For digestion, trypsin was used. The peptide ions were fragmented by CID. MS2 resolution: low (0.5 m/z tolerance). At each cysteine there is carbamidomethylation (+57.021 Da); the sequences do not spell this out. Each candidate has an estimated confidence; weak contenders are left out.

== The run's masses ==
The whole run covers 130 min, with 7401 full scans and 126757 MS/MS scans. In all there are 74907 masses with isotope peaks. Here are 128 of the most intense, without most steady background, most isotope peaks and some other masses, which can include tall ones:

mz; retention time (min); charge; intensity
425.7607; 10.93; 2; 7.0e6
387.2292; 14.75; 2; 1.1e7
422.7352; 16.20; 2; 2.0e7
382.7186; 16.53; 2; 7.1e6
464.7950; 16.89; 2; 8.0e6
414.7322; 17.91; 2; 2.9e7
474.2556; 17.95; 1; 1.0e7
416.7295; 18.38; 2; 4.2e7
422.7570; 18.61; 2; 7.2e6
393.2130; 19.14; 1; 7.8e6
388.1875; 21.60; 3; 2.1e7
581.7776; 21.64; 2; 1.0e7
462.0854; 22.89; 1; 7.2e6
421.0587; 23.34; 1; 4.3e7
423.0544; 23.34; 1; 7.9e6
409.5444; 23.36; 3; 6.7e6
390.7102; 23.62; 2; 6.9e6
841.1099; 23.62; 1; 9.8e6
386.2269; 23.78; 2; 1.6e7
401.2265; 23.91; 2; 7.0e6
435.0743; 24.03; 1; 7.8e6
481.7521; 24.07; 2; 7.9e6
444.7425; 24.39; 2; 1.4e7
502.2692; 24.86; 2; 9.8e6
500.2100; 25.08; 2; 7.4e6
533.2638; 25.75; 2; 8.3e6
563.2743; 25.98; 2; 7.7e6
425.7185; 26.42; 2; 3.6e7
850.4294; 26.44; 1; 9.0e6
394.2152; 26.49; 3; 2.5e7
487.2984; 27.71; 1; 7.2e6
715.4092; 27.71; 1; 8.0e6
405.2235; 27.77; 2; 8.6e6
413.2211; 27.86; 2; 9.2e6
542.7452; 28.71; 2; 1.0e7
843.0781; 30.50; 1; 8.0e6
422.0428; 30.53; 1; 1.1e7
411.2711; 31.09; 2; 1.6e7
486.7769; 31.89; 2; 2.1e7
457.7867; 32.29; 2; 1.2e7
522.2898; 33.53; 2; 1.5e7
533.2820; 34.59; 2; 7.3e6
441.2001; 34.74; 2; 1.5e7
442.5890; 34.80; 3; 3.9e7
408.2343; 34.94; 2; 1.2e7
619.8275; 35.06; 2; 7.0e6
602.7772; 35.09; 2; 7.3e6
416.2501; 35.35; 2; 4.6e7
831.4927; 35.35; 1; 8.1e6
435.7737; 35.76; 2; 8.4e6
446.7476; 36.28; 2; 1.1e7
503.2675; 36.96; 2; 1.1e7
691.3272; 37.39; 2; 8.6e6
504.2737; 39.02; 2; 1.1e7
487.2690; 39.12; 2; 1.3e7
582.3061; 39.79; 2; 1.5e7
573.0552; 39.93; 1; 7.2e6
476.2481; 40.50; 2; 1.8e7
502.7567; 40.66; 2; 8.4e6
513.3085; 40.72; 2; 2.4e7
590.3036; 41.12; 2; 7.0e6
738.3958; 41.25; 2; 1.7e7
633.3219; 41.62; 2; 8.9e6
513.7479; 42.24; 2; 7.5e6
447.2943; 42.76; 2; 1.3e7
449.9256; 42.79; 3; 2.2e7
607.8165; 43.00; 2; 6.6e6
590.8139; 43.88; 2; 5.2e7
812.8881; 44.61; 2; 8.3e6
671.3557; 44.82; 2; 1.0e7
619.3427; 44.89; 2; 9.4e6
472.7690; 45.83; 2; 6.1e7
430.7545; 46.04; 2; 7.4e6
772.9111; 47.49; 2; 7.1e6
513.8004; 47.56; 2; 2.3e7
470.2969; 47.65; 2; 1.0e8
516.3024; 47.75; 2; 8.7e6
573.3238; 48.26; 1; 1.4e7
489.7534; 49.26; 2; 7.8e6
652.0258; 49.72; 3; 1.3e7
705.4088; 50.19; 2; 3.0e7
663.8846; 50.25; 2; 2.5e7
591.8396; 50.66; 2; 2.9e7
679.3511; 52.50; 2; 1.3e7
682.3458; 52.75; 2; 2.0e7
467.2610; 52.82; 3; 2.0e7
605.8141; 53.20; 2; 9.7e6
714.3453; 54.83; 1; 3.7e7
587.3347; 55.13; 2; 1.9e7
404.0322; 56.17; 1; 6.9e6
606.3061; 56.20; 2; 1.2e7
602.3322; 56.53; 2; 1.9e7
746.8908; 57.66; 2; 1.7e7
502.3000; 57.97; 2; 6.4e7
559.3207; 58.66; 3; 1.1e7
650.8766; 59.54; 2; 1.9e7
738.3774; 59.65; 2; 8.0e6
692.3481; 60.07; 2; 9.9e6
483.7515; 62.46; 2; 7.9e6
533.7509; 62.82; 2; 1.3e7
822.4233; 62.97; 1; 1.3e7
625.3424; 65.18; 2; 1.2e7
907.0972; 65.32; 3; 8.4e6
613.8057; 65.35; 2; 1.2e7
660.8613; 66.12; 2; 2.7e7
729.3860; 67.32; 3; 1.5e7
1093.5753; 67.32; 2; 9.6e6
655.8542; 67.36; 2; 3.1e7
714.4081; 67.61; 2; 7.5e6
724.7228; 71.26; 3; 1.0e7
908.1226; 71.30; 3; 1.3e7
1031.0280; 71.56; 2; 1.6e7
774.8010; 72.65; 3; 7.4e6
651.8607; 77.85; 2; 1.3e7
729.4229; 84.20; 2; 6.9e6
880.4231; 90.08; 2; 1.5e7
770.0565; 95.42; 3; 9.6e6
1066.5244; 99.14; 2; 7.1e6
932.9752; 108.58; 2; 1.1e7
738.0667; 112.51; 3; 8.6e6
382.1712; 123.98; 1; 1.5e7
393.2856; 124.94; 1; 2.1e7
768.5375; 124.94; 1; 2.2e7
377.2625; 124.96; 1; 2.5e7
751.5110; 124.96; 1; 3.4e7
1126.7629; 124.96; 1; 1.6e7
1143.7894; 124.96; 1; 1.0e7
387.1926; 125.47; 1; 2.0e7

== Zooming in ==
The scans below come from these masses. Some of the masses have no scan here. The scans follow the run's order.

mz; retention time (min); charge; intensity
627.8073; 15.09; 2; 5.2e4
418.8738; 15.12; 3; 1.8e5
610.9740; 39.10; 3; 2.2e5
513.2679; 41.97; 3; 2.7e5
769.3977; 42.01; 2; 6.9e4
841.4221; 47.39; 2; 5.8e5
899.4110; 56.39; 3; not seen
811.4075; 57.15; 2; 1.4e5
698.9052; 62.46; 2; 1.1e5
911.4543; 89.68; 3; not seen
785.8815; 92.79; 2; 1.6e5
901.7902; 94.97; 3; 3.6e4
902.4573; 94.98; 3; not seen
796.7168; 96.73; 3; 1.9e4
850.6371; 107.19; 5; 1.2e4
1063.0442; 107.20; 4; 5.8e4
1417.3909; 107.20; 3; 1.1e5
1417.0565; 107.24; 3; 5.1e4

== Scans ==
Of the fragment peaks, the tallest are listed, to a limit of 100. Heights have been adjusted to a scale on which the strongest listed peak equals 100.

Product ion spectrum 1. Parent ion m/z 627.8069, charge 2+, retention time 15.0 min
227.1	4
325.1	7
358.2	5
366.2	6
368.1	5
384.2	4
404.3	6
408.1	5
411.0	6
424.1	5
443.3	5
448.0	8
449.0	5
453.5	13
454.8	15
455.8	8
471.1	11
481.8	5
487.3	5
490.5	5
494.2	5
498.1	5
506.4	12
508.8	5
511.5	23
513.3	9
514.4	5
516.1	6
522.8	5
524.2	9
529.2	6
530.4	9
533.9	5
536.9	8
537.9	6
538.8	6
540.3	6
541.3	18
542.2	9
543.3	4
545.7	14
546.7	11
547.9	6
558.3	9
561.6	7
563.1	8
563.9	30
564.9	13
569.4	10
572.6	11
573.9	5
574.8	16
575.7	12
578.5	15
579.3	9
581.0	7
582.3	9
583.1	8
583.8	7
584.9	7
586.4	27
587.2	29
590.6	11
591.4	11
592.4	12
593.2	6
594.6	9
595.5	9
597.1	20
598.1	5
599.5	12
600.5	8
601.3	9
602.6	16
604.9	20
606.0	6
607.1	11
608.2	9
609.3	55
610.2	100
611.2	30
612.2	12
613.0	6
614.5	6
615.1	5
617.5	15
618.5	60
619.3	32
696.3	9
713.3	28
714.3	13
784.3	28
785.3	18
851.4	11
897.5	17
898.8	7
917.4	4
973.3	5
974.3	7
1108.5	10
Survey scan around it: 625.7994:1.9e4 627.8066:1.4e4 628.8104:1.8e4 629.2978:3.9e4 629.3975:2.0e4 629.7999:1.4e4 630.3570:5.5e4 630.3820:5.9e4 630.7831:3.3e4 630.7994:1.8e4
Assignments:
  404.3 y3
  541.3 y4
  713.3 y6
  784.3 y7
  897.5 y8
  563.9 y11(2+)
  599.5 y12(2+)
  358.2 b5
  471.1 b6
  851.4 b10
  1108.5 b12
  524.2 b7-H2O or y4-NH3
  696.3 b9-H2O or y6-NH3
  618.5 prec-H2O(2+)
Candidate: GAGGDLATAHQEK, probability 0.99

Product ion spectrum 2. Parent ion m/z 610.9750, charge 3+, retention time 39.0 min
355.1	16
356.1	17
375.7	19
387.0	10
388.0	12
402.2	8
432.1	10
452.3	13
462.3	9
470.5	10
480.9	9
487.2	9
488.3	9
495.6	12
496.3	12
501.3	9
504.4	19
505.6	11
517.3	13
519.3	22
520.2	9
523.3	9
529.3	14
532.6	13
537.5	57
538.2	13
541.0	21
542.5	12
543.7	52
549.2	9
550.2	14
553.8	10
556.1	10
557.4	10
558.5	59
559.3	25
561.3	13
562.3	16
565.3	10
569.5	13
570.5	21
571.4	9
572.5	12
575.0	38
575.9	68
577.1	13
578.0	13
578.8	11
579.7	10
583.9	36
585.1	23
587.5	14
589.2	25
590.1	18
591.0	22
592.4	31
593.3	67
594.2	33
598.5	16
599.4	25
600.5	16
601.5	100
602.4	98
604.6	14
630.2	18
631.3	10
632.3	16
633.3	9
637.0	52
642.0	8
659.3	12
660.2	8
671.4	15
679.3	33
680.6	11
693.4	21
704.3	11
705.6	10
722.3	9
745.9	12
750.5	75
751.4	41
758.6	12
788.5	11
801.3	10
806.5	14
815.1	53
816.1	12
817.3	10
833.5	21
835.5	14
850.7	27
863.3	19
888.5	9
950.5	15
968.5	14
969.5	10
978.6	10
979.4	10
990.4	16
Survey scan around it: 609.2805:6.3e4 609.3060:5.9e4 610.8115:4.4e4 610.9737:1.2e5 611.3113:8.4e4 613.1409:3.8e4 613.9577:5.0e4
Assignments:
  550.2 y4
  679.3 y5
  750.5 y6
  863.3 y7
  537.5 y9(2+)
  601.5 y10(2+)
  637.0 y11(2+)
  693.4 y12(2+)
  815.1 y14(2+)
  543.7 y14(3+)
  850.7 y15(2+)
  630.2 b6
  758.6 b7
  968.5 b9
  577.1 b11(2+)
  751.4 y6 M+1
  969.5 b9 M+1
Candidate: MAQDIAKPIIAENCEK, probability 0.99

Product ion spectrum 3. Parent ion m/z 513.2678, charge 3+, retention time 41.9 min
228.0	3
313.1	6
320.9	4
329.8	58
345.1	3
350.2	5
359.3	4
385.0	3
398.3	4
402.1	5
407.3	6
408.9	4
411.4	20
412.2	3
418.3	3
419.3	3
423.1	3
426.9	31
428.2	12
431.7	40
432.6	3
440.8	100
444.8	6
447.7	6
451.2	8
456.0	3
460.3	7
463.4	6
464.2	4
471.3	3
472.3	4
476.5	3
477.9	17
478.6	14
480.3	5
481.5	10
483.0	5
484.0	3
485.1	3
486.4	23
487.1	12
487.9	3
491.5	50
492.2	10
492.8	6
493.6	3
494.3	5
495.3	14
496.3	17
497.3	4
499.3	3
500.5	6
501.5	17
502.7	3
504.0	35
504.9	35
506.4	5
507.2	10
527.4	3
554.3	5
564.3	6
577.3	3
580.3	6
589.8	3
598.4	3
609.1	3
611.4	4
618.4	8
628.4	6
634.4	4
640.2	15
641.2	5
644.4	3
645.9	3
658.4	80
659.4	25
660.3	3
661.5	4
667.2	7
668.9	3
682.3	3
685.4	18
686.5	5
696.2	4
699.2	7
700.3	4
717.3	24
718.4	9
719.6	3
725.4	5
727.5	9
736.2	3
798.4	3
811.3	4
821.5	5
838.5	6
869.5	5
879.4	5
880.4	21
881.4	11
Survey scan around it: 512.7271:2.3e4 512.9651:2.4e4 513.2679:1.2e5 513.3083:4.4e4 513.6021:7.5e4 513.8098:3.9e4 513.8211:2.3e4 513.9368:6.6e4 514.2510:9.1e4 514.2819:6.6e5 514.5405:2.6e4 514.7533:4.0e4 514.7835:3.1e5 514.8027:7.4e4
Assignments:
  460.3 y4
  658.4 y6
  329.8 y6(2+)
  821.5 y7
  411.4 y7(2+)
  554.3 b5
  717.3 b6
  880.4 b7
  440.8 b7(2+)
  431.7 b7-H2O(2+)
  507.2 prec-H2O(3+)
  659.4 y6 M+1
  718.4 b6 M+1
  881.4 b7 M+1
Candidate: THTLTYYPTEALK, probability 0.95

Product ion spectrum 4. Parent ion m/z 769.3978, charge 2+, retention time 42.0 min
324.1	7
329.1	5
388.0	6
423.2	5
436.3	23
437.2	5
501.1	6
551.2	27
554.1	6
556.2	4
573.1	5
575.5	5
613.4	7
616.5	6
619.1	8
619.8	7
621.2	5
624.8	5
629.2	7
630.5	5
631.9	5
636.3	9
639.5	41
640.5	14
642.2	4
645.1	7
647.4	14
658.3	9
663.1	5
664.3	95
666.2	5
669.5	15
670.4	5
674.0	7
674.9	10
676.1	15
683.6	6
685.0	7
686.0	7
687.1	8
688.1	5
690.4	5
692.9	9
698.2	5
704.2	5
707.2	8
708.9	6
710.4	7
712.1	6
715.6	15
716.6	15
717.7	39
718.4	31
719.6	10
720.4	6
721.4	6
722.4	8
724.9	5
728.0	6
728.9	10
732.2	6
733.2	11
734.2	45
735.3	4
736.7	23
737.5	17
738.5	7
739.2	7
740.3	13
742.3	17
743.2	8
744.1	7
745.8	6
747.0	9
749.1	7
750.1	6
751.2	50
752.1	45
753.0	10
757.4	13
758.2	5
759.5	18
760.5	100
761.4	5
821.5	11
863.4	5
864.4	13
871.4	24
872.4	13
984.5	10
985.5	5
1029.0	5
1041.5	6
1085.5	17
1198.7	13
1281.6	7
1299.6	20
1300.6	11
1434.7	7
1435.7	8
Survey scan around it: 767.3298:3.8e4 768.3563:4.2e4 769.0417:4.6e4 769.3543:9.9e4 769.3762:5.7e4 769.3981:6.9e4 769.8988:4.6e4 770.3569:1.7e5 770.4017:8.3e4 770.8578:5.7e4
Assignments:
  658.3 y6
  821.5 y7
  984.5 y8
  1085.5 y9
  1198.7 y10
  1299.6 y11
  1281.6 y11-H2O
  760.5 prec-H2O(2+)
  985.5 y8 M+1
  1300.6 y11 M+1
Candidate: THTLTYYPTEALK, probability 0.99

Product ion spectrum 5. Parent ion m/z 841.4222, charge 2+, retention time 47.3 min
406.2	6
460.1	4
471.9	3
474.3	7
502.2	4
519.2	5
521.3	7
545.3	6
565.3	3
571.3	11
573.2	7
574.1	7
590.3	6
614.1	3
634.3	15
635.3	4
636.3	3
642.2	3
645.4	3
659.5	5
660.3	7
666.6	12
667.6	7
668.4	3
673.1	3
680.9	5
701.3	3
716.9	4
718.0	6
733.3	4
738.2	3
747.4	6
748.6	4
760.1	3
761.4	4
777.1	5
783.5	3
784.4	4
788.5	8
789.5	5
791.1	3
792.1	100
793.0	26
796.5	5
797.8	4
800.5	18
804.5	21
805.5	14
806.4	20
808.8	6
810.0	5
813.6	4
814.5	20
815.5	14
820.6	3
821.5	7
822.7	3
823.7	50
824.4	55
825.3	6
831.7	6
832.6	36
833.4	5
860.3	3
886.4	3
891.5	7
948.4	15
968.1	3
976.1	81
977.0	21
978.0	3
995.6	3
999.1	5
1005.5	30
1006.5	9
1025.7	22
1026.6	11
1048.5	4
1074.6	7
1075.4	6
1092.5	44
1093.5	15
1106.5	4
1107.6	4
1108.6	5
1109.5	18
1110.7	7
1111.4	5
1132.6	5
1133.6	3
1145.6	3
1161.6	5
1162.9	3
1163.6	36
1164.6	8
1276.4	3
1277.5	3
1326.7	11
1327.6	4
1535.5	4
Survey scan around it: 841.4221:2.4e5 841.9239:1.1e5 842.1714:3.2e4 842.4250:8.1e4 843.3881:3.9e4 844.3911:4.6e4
Assignments:
  406.2 y4
  521.3 y5
  634.3 y6
  747.4 y7
  804.5 y8
  891.5 y9
  948.4 y10
  1005.5 y11
  1092.5 y12
  1163.6 y13
  1326.7 y14
  519.2 b5
  590.3 b6
  1048.5 b12
  1161.6 b13
  1074.6 y12-H2O
  1145.6 y13-H2O
  502.2 b5-NH3
  660.3 b7-NH3
  860.3 b10-H2O
  832.6 prec-H2O(2+)
  635.3 y6 M+1
  805.5 y8 M+1
  1006.5 y11 M+1
  1093.5 y12 M+1
  1164.6 y13 M+1
  1327.6 y14 M+1
Candidate: IGANYASGGSGILDTTGK, probability 0.99

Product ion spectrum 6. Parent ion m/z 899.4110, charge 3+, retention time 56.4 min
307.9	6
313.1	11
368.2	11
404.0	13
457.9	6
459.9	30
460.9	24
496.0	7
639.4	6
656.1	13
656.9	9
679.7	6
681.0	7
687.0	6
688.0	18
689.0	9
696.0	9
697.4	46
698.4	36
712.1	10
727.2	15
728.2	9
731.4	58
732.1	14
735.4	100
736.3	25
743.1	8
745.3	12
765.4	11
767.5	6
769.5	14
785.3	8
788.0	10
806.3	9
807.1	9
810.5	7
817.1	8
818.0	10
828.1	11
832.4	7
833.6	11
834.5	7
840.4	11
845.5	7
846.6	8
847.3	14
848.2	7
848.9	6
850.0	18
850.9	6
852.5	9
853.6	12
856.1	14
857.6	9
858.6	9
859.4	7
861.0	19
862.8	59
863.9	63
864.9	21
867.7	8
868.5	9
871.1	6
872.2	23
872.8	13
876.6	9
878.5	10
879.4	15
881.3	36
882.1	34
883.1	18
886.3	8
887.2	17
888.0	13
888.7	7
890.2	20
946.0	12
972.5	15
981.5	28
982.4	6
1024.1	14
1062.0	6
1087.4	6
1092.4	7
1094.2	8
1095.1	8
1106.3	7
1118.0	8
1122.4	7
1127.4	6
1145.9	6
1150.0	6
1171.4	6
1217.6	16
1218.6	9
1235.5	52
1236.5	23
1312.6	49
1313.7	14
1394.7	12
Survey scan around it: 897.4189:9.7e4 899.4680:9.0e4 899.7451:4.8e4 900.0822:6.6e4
Assignments:
  735.4 y7
  368.2 y7(2+)
  806.3 y8
  731.4 y14(2+)
  788.0 y15(2+)
  1092.4 y20(2+)
  1150.0 y21(2+)
  743.1 b7
  872.2 b8
  1122.4 b10
  1235.5 b11
  946.0 b17(2+)
  981.5 b18(2+)
  1217.6 b11-H2O
  972.5 b18-H2O(2+)
  1118.0 b21-H2O(2+)
  736.3 y7 M+1
  1218.6 b11-H2O M+1
Candidate: NVAIDDDEYSLPQDDEAAPPPPAEK, probability 0.90

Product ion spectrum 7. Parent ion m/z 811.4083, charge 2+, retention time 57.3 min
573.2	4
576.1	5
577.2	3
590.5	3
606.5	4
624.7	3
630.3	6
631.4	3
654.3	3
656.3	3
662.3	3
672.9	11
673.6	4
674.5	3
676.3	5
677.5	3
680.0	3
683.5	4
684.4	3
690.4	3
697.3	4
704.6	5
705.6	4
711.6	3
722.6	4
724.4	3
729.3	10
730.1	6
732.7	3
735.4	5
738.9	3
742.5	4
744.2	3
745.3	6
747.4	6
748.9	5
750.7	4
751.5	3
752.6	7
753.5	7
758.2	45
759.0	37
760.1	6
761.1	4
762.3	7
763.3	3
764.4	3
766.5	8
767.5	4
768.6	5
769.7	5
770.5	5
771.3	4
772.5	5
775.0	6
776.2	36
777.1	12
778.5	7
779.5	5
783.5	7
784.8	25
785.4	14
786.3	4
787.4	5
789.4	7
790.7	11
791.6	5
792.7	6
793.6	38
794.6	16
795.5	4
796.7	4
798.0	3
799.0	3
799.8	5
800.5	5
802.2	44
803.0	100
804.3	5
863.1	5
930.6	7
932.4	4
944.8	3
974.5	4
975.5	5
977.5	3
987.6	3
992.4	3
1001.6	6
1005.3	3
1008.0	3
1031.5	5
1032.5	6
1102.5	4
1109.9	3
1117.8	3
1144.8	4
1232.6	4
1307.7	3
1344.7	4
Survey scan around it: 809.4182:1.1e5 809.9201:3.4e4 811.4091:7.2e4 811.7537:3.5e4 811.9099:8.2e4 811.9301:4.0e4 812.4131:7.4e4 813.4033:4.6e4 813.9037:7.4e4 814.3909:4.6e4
Assignments:
  793.6 y7
  930.6 y8
  1307.7 y11
  975.5 b7-NH3
  802.2 prec-H2O(2+)
  794.6 y7 M+1
Candidate: QWYLTHYGVEIGR, probability 0.70

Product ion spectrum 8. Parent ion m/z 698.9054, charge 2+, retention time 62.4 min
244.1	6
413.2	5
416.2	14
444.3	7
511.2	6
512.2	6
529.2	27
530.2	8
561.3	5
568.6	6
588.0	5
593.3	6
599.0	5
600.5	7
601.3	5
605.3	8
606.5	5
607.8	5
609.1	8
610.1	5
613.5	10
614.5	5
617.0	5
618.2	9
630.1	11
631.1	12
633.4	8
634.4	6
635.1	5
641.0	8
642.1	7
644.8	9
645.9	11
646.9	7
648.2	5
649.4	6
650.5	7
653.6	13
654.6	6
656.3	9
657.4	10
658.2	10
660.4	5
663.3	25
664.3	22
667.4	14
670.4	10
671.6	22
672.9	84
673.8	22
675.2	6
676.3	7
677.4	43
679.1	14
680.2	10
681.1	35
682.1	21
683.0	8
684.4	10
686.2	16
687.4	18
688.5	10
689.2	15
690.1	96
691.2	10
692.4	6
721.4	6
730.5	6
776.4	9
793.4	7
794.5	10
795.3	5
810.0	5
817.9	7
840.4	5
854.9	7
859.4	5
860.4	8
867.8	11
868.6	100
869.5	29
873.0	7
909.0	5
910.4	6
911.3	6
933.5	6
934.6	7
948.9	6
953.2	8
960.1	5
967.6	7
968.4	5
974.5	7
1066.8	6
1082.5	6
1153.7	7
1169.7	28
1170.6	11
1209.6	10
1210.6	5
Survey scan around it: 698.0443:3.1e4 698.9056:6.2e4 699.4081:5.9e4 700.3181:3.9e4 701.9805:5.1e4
Assignments:
  244.1 y2
  444.3 y4
  868.6 y8
  967.6 y9
  1082.5 y10
  1169.7 y11
  529.2 b5
  840.4 b8
  1153.7 b11
  413.2 b4-NH3
  511.2 b5-H2O
  721.4 b7-H2O
  690.1 prec-H2O(2+)
  530.2 b5 M+1
  869.5 y8 M+1
  968.4 y9 M+1
  1170.6 y11 M+1
Candidate: INSDVPLTLSLPK, probability 0.99

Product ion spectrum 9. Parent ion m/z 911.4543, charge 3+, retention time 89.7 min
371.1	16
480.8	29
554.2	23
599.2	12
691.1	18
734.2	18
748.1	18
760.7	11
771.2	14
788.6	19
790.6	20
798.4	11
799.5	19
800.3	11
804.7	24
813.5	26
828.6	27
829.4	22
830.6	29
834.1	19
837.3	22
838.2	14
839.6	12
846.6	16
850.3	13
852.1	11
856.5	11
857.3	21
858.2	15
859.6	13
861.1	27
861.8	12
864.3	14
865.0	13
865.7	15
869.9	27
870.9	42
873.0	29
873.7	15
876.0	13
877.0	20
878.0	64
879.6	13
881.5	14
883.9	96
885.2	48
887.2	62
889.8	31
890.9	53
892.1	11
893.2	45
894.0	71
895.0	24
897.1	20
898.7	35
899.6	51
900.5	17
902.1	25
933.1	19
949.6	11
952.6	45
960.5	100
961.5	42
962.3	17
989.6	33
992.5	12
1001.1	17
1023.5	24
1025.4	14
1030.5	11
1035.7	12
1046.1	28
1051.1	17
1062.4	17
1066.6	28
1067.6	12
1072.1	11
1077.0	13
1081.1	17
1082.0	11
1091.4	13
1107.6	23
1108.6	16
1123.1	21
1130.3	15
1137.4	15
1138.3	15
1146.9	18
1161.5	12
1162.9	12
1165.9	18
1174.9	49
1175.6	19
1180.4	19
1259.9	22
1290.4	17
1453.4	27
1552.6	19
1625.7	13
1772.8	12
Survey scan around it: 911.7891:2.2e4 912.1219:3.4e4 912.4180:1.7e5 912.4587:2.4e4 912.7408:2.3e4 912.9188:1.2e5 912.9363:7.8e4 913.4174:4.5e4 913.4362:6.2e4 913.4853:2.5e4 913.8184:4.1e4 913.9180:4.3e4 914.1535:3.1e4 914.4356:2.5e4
Assignments:
  734.2 y6
  960.5 y8
  480.8 y8(2+)
  1107.6 y9
  790.6 y13(2+)
  834.1 y14(2+)
  883.9 y15(2+)
  933.1 y16(2+)
  989.6 y17(2+)
  1046.1 y18(2+)
  1174.9 y21(2+)
  1259.9 y23(2+)
  1066.6 b11
  1625.7 b16
  813.5 b16(2+)
  1772.8 b17
  887.2 b17(2+)
  1123.1 b21(2+)
  949.6 b10-H2O
  804.7 b16-H2O(2+)
  878.0 b17-H2O(2+)
  961.5 y8 M+1
  1067.6 b11 M+1
  1108.6 y9 M+1
Candidate: VDGIGEALLVVSHDGYFPEMDEIVK, probability 0.99

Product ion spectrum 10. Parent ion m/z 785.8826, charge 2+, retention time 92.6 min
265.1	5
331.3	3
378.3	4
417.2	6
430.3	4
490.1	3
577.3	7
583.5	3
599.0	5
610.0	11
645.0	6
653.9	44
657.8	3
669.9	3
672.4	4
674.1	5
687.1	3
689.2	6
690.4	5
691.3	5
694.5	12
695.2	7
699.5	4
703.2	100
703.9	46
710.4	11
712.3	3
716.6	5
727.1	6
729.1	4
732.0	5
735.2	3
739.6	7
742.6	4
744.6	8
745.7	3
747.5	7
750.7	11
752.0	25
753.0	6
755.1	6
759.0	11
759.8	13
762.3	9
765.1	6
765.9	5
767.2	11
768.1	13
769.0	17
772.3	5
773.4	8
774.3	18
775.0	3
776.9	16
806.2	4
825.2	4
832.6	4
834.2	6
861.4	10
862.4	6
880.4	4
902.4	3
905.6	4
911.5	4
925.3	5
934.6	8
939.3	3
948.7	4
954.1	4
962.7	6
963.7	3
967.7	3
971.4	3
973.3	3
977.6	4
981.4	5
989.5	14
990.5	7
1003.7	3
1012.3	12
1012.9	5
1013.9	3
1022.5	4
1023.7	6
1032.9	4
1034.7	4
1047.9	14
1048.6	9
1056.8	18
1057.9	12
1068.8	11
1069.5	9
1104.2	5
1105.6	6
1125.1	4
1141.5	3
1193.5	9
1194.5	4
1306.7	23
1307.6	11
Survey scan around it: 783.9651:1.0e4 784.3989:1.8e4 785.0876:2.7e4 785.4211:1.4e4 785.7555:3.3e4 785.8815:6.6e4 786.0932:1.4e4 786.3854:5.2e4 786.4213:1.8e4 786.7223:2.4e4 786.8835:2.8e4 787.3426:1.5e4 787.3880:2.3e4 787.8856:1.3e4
Assignments:
  265.1 y2
  378.3 y3
  710.4 y6
  880.4 y8
  981.4 y9
  1141.5 y10
  430.3 b4
  691.3 b6
  861.4 b8
  989.5 b9
  1193.5 b11
  1306.7 b12
  971.4 b9-H2O
  776.9 prec-H2O(2+)
  990.5 b9 M+1
  1194.5 b11 M+1
  1307.6 b12 M+1
Candidate: LSDNCTGLQGFLVF, probability 0.80

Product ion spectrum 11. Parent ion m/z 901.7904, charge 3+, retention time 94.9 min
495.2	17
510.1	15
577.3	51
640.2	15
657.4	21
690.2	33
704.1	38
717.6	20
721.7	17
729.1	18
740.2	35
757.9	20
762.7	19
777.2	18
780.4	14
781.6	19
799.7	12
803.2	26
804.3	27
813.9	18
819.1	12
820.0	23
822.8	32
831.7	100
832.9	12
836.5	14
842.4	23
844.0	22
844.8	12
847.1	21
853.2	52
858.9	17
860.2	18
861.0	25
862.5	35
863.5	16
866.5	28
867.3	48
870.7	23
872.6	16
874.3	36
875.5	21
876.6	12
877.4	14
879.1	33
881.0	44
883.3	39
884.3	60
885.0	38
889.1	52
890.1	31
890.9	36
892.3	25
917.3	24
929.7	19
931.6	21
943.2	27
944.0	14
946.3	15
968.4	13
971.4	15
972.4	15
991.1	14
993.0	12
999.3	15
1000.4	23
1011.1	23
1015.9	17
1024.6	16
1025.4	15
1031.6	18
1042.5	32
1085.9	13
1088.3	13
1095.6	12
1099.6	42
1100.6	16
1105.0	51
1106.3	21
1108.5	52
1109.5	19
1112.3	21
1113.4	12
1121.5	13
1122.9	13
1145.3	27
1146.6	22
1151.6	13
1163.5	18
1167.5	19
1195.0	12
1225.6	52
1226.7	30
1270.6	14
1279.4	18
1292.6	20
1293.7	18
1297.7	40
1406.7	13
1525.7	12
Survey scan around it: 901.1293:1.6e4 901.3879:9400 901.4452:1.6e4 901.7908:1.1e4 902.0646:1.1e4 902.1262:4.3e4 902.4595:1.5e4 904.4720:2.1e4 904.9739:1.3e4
Assignments:
  495.2 y5
  740.2 y7
  853.2 y8
  1406.7 y14
  704.1 y14(2+)
  831.7 y17(2+)
  867.3 y18(2+)
  931.6 y19(2+)
  1108.5 y22(2+)
  842.4 b7
  971.4 b8
  1042.5 b9
  1297.7 b12
  847.1 b16(2+)
  890.9 b17(2+)
  1105.0 b21(2+)
  1121.5 b10-H2O
  1024.6 y20(2+) or b9-H2O
Candidate: LFNLPAWEAPSAPALNSALNMFGGSK, probability 0.90

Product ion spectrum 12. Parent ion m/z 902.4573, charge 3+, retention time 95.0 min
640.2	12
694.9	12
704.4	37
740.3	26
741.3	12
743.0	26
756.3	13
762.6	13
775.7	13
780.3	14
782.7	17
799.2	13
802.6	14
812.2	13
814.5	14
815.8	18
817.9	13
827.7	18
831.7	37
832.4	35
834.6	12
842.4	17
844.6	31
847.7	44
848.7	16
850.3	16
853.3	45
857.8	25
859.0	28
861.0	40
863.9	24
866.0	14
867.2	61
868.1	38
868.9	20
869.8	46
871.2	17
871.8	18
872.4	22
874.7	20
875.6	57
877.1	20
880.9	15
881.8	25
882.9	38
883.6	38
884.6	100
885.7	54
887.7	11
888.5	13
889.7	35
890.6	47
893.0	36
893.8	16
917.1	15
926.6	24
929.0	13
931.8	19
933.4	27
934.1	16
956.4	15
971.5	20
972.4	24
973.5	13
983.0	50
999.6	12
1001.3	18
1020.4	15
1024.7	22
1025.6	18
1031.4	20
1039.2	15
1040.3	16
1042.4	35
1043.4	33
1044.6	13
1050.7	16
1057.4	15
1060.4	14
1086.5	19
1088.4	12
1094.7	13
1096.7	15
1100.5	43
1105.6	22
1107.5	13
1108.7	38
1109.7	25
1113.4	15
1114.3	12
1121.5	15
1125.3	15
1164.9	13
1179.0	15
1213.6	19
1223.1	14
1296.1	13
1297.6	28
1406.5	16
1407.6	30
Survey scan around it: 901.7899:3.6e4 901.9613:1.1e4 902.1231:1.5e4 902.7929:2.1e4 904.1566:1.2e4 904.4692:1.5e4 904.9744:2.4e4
Assignments:
  740.3 y7
  853.3 y8
  1407.6 y14
  704.4 y14(2+)
  831.7 y17(2+)
  867.2 y18(2+)
  931.8 y19(2+)
  1060.4 y21(2+)
  1296.1 y25(2+)
  842.4 b7
  971.5 b8
  1042.4 b9
  1297.6 b12
  847.7 b16(2+)
  926.6 b18(2+)
  983.0 b19(2+)
  1105.6 b21(2+)
  1179.0 b22(2+)
  1121.5 b10-H2O
  741.3 y7 M+1
Candidate: LFNLPAWEAPSAPALN(+0.98)SALNMFGGSK via the M+1 peak, probability 0.85

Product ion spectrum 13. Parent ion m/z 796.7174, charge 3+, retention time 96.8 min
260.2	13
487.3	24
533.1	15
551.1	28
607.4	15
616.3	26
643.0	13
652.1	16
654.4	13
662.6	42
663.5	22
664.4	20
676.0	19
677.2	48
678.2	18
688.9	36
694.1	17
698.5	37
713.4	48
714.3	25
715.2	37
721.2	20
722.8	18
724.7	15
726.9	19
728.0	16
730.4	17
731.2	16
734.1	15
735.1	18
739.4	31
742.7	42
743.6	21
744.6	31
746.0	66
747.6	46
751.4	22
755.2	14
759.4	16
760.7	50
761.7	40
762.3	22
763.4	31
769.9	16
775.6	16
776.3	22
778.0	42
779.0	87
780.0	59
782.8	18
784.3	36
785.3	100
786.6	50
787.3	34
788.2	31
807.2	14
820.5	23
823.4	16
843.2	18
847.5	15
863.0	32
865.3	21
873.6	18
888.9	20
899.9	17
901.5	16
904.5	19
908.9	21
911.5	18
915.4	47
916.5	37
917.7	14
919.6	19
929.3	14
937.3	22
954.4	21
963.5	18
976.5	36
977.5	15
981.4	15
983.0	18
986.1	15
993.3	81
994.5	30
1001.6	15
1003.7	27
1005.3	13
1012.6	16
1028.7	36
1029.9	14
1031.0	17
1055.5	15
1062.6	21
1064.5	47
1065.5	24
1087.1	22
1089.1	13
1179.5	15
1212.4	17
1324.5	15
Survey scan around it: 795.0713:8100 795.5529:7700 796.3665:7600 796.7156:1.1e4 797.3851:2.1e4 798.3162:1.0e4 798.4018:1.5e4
Assignments:
  551.1 y5
  751.4 y7
  865.3 y8
  742.7 y14(2+)
  963.5 y18(2+)
  904.5 b8
  698.5 b12(2+)
  726.9 b13(2+)
  762.3 b14(2+)
  863.0 b16(2+)
  919.6 b17(2+)
  1028.7 b19(2+)
  847.5 y8-H2O
  993.3 y10 or b18(2+)
  1064.5 y11 or b9
  1324.5 b11 or y13
Candidate: FSMPEQALCFLAGANSIFAGEK, probability 0.90

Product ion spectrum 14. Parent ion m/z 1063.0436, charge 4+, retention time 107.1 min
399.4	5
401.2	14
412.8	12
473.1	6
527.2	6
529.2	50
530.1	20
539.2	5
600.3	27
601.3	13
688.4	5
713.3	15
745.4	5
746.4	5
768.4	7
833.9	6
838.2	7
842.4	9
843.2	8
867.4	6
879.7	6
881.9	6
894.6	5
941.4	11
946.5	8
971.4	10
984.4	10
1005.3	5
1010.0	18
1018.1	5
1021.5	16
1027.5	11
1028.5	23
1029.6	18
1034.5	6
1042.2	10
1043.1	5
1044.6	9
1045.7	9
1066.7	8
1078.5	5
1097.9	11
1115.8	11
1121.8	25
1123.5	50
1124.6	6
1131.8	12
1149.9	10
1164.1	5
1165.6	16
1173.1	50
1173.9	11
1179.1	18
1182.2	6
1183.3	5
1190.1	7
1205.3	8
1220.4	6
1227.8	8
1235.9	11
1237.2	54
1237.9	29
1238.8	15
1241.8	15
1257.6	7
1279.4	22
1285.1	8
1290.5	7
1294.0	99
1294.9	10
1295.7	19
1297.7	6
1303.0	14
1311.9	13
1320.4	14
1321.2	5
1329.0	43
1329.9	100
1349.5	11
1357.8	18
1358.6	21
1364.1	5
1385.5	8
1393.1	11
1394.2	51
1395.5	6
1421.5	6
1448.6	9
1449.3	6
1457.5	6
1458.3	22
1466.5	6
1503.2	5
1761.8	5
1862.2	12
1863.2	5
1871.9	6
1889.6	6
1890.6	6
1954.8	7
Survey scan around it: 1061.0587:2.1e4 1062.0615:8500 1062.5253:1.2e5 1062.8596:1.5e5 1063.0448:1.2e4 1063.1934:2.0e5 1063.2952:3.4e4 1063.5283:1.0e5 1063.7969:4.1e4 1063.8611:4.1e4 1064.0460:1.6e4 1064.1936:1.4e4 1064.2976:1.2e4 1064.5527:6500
Assignments:
  745.4 y7
  688.4 y13(2+)
  1097.9 y21(2+)
  1179.1 y22(2+)
  1235.9 y23(2+)
  833.9 b15(2+)
  1028.5 b18(2+)
  1121.8 b20(2+)
  1357.8 y13-H2O
  1862.2 y34(2+) or b34(2+)
Candidate: AAIRDPDPVVFLENELLYGESFPVSDEVLDSSFALPIGK, probability 0.90

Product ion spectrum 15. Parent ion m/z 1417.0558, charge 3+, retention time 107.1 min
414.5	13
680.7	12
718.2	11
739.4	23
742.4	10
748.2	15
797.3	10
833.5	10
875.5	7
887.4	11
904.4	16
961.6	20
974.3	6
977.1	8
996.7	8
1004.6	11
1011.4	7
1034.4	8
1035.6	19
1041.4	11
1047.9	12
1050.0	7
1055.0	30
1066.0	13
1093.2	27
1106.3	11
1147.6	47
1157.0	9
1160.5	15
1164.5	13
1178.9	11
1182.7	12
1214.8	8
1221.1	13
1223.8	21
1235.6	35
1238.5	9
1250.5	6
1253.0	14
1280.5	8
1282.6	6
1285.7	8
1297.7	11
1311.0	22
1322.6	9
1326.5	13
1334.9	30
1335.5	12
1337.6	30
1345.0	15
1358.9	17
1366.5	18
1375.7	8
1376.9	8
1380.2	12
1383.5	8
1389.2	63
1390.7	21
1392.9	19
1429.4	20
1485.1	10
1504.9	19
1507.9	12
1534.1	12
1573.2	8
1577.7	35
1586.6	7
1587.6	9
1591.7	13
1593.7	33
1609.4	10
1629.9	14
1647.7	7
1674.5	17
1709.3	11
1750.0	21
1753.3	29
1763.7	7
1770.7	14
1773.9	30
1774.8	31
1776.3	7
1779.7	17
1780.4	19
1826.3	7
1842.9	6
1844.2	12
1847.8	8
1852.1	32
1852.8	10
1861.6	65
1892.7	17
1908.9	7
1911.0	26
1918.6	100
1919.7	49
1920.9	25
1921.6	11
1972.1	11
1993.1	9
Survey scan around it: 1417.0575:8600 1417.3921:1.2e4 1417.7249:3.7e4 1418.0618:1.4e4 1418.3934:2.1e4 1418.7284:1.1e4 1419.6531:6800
Assignments:
  1147.6 y11
  1375.7 y13
  1577.7 y15
  1773.9 y17
  1004.6 y19(2+)
  1178.9 y22(2+)
  1235.6 y23(2+)
  739.4 b7
  1238.5 b22(2+)
  1380.2 b25(2+)
  1709.3 b31(2+)
  1753.3 b32(2+)
  1826.3 b33(2+)
  1918.6 b35(2+)
  1861.6 y34(2+) or b34(2+)
  1376.9 y13 M+1
  1774.8 y17 M+1
Candidate: AAIRDPDPVVFLENELLYGESFPVSDEVLDSSFALPIGK, probability 0.90

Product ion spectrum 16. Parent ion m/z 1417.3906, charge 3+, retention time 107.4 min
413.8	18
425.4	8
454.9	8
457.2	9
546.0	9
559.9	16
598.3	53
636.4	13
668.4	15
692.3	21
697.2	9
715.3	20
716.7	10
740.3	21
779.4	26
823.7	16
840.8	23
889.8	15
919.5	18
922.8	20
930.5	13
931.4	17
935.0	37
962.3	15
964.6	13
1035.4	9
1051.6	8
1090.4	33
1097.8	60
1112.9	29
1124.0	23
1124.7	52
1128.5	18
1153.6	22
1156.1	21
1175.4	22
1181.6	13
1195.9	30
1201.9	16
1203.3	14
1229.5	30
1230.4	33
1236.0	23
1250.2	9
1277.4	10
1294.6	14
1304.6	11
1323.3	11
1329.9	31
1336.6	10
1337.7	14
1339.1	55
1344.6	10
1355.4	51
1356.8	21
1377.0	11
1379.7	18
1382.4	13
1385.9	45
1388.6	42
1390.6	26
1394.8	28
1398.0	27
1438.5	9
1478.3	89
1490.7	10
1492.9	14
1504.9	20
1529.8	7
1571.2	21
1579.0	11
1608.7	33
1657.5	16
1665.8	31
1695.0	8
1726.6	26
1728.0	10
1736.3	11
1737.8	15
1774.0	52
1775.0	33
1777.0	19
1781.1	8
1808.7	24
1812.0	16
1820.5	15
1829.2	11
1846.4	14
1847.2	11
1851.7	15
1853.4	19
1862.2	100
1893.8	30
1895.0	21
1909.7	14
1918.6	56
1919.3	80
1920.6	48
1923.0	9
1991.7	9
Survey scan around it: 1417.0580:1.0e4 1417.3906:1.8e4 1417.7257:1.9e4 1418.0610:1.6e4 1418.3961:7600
Assignments:
  598.3 y6
  919.5 y9
  1490.7 y14
  1774.0 y17
  1920.6 y18
  1097.8 y21(2+)
  1356.8 y25(2+)
  1478.3 y27(2+)
  1657.5 y30(2+)
  1919.3 y35(2+)
  1294.6 b12
  1336.6 b24(2+)
  1665.8 b30(2+)
  1918.6 b35(2+)
  1277.4 b12-NH3
  1156.1 b21-H2O(2+)
  1229.5 b22-H2O(2+) or y12-NH3
  1608.7 y29(2+) or b29(2+)
  1862.2 y34(2+) or b34(2+)
  1775.0 y17 M+1
Candidate: AAIRDPDPVVFLENELLYGESFPVSDEVLDSSFALPIGK via the M+1 peak, probability 0.90

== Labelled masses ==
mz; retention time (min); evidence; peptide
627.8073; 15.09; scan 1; GAGGDLATAHQEK
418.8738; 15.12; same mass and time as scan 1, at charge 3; GAGGDLATAHQEK
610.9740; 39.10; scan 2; MAQDIAKPIIAENCEK
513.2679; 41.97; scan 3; THTLTYYPTEALK
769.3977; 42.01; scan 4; THTLTYYPTEALK
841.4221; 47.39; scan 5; IGANYASGGSGILDTTGK
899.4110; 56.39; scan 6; NVAIDDDEYSLPQDDEAAPPPPAEK
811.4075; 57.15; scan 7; QWYLTHYGVEIGR (uncertain)
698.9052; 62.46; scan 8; INSDVPLTLSLPK
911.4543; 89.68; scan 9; VDGIGEALLVVSHDGYFPEMDEIVK
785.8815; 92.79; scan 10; LSDNCTGLQGFLVF (uncertain)
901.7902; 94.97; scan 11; LFNLPAWEAPSAPALNSALNMFGGSK
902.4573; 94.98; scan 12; LFNLPAWEAPSAPALN(+0.98)SALNMFGGSK via the M+1 peak
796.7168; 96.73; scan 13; FSMPEQALCFLAGANSIFAGEK
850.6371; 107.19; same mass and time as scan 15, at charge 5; AAIRDPDPVVFLENELLYGESFPVSDEVLDSSFALPIGK
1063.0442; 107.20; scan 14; AAIRDPDPVVFLENELLYGESFPVSDEVLDSSFALPIGK
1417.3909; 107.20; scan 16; AAIRDPDPVVFLENELLYGESFPVSDEVLDSSFALPIGK via the M+1 peak
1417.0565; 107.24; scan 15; AAIRDPDPVVFLENELLYGESFPVSDEVLDSSFALPIGK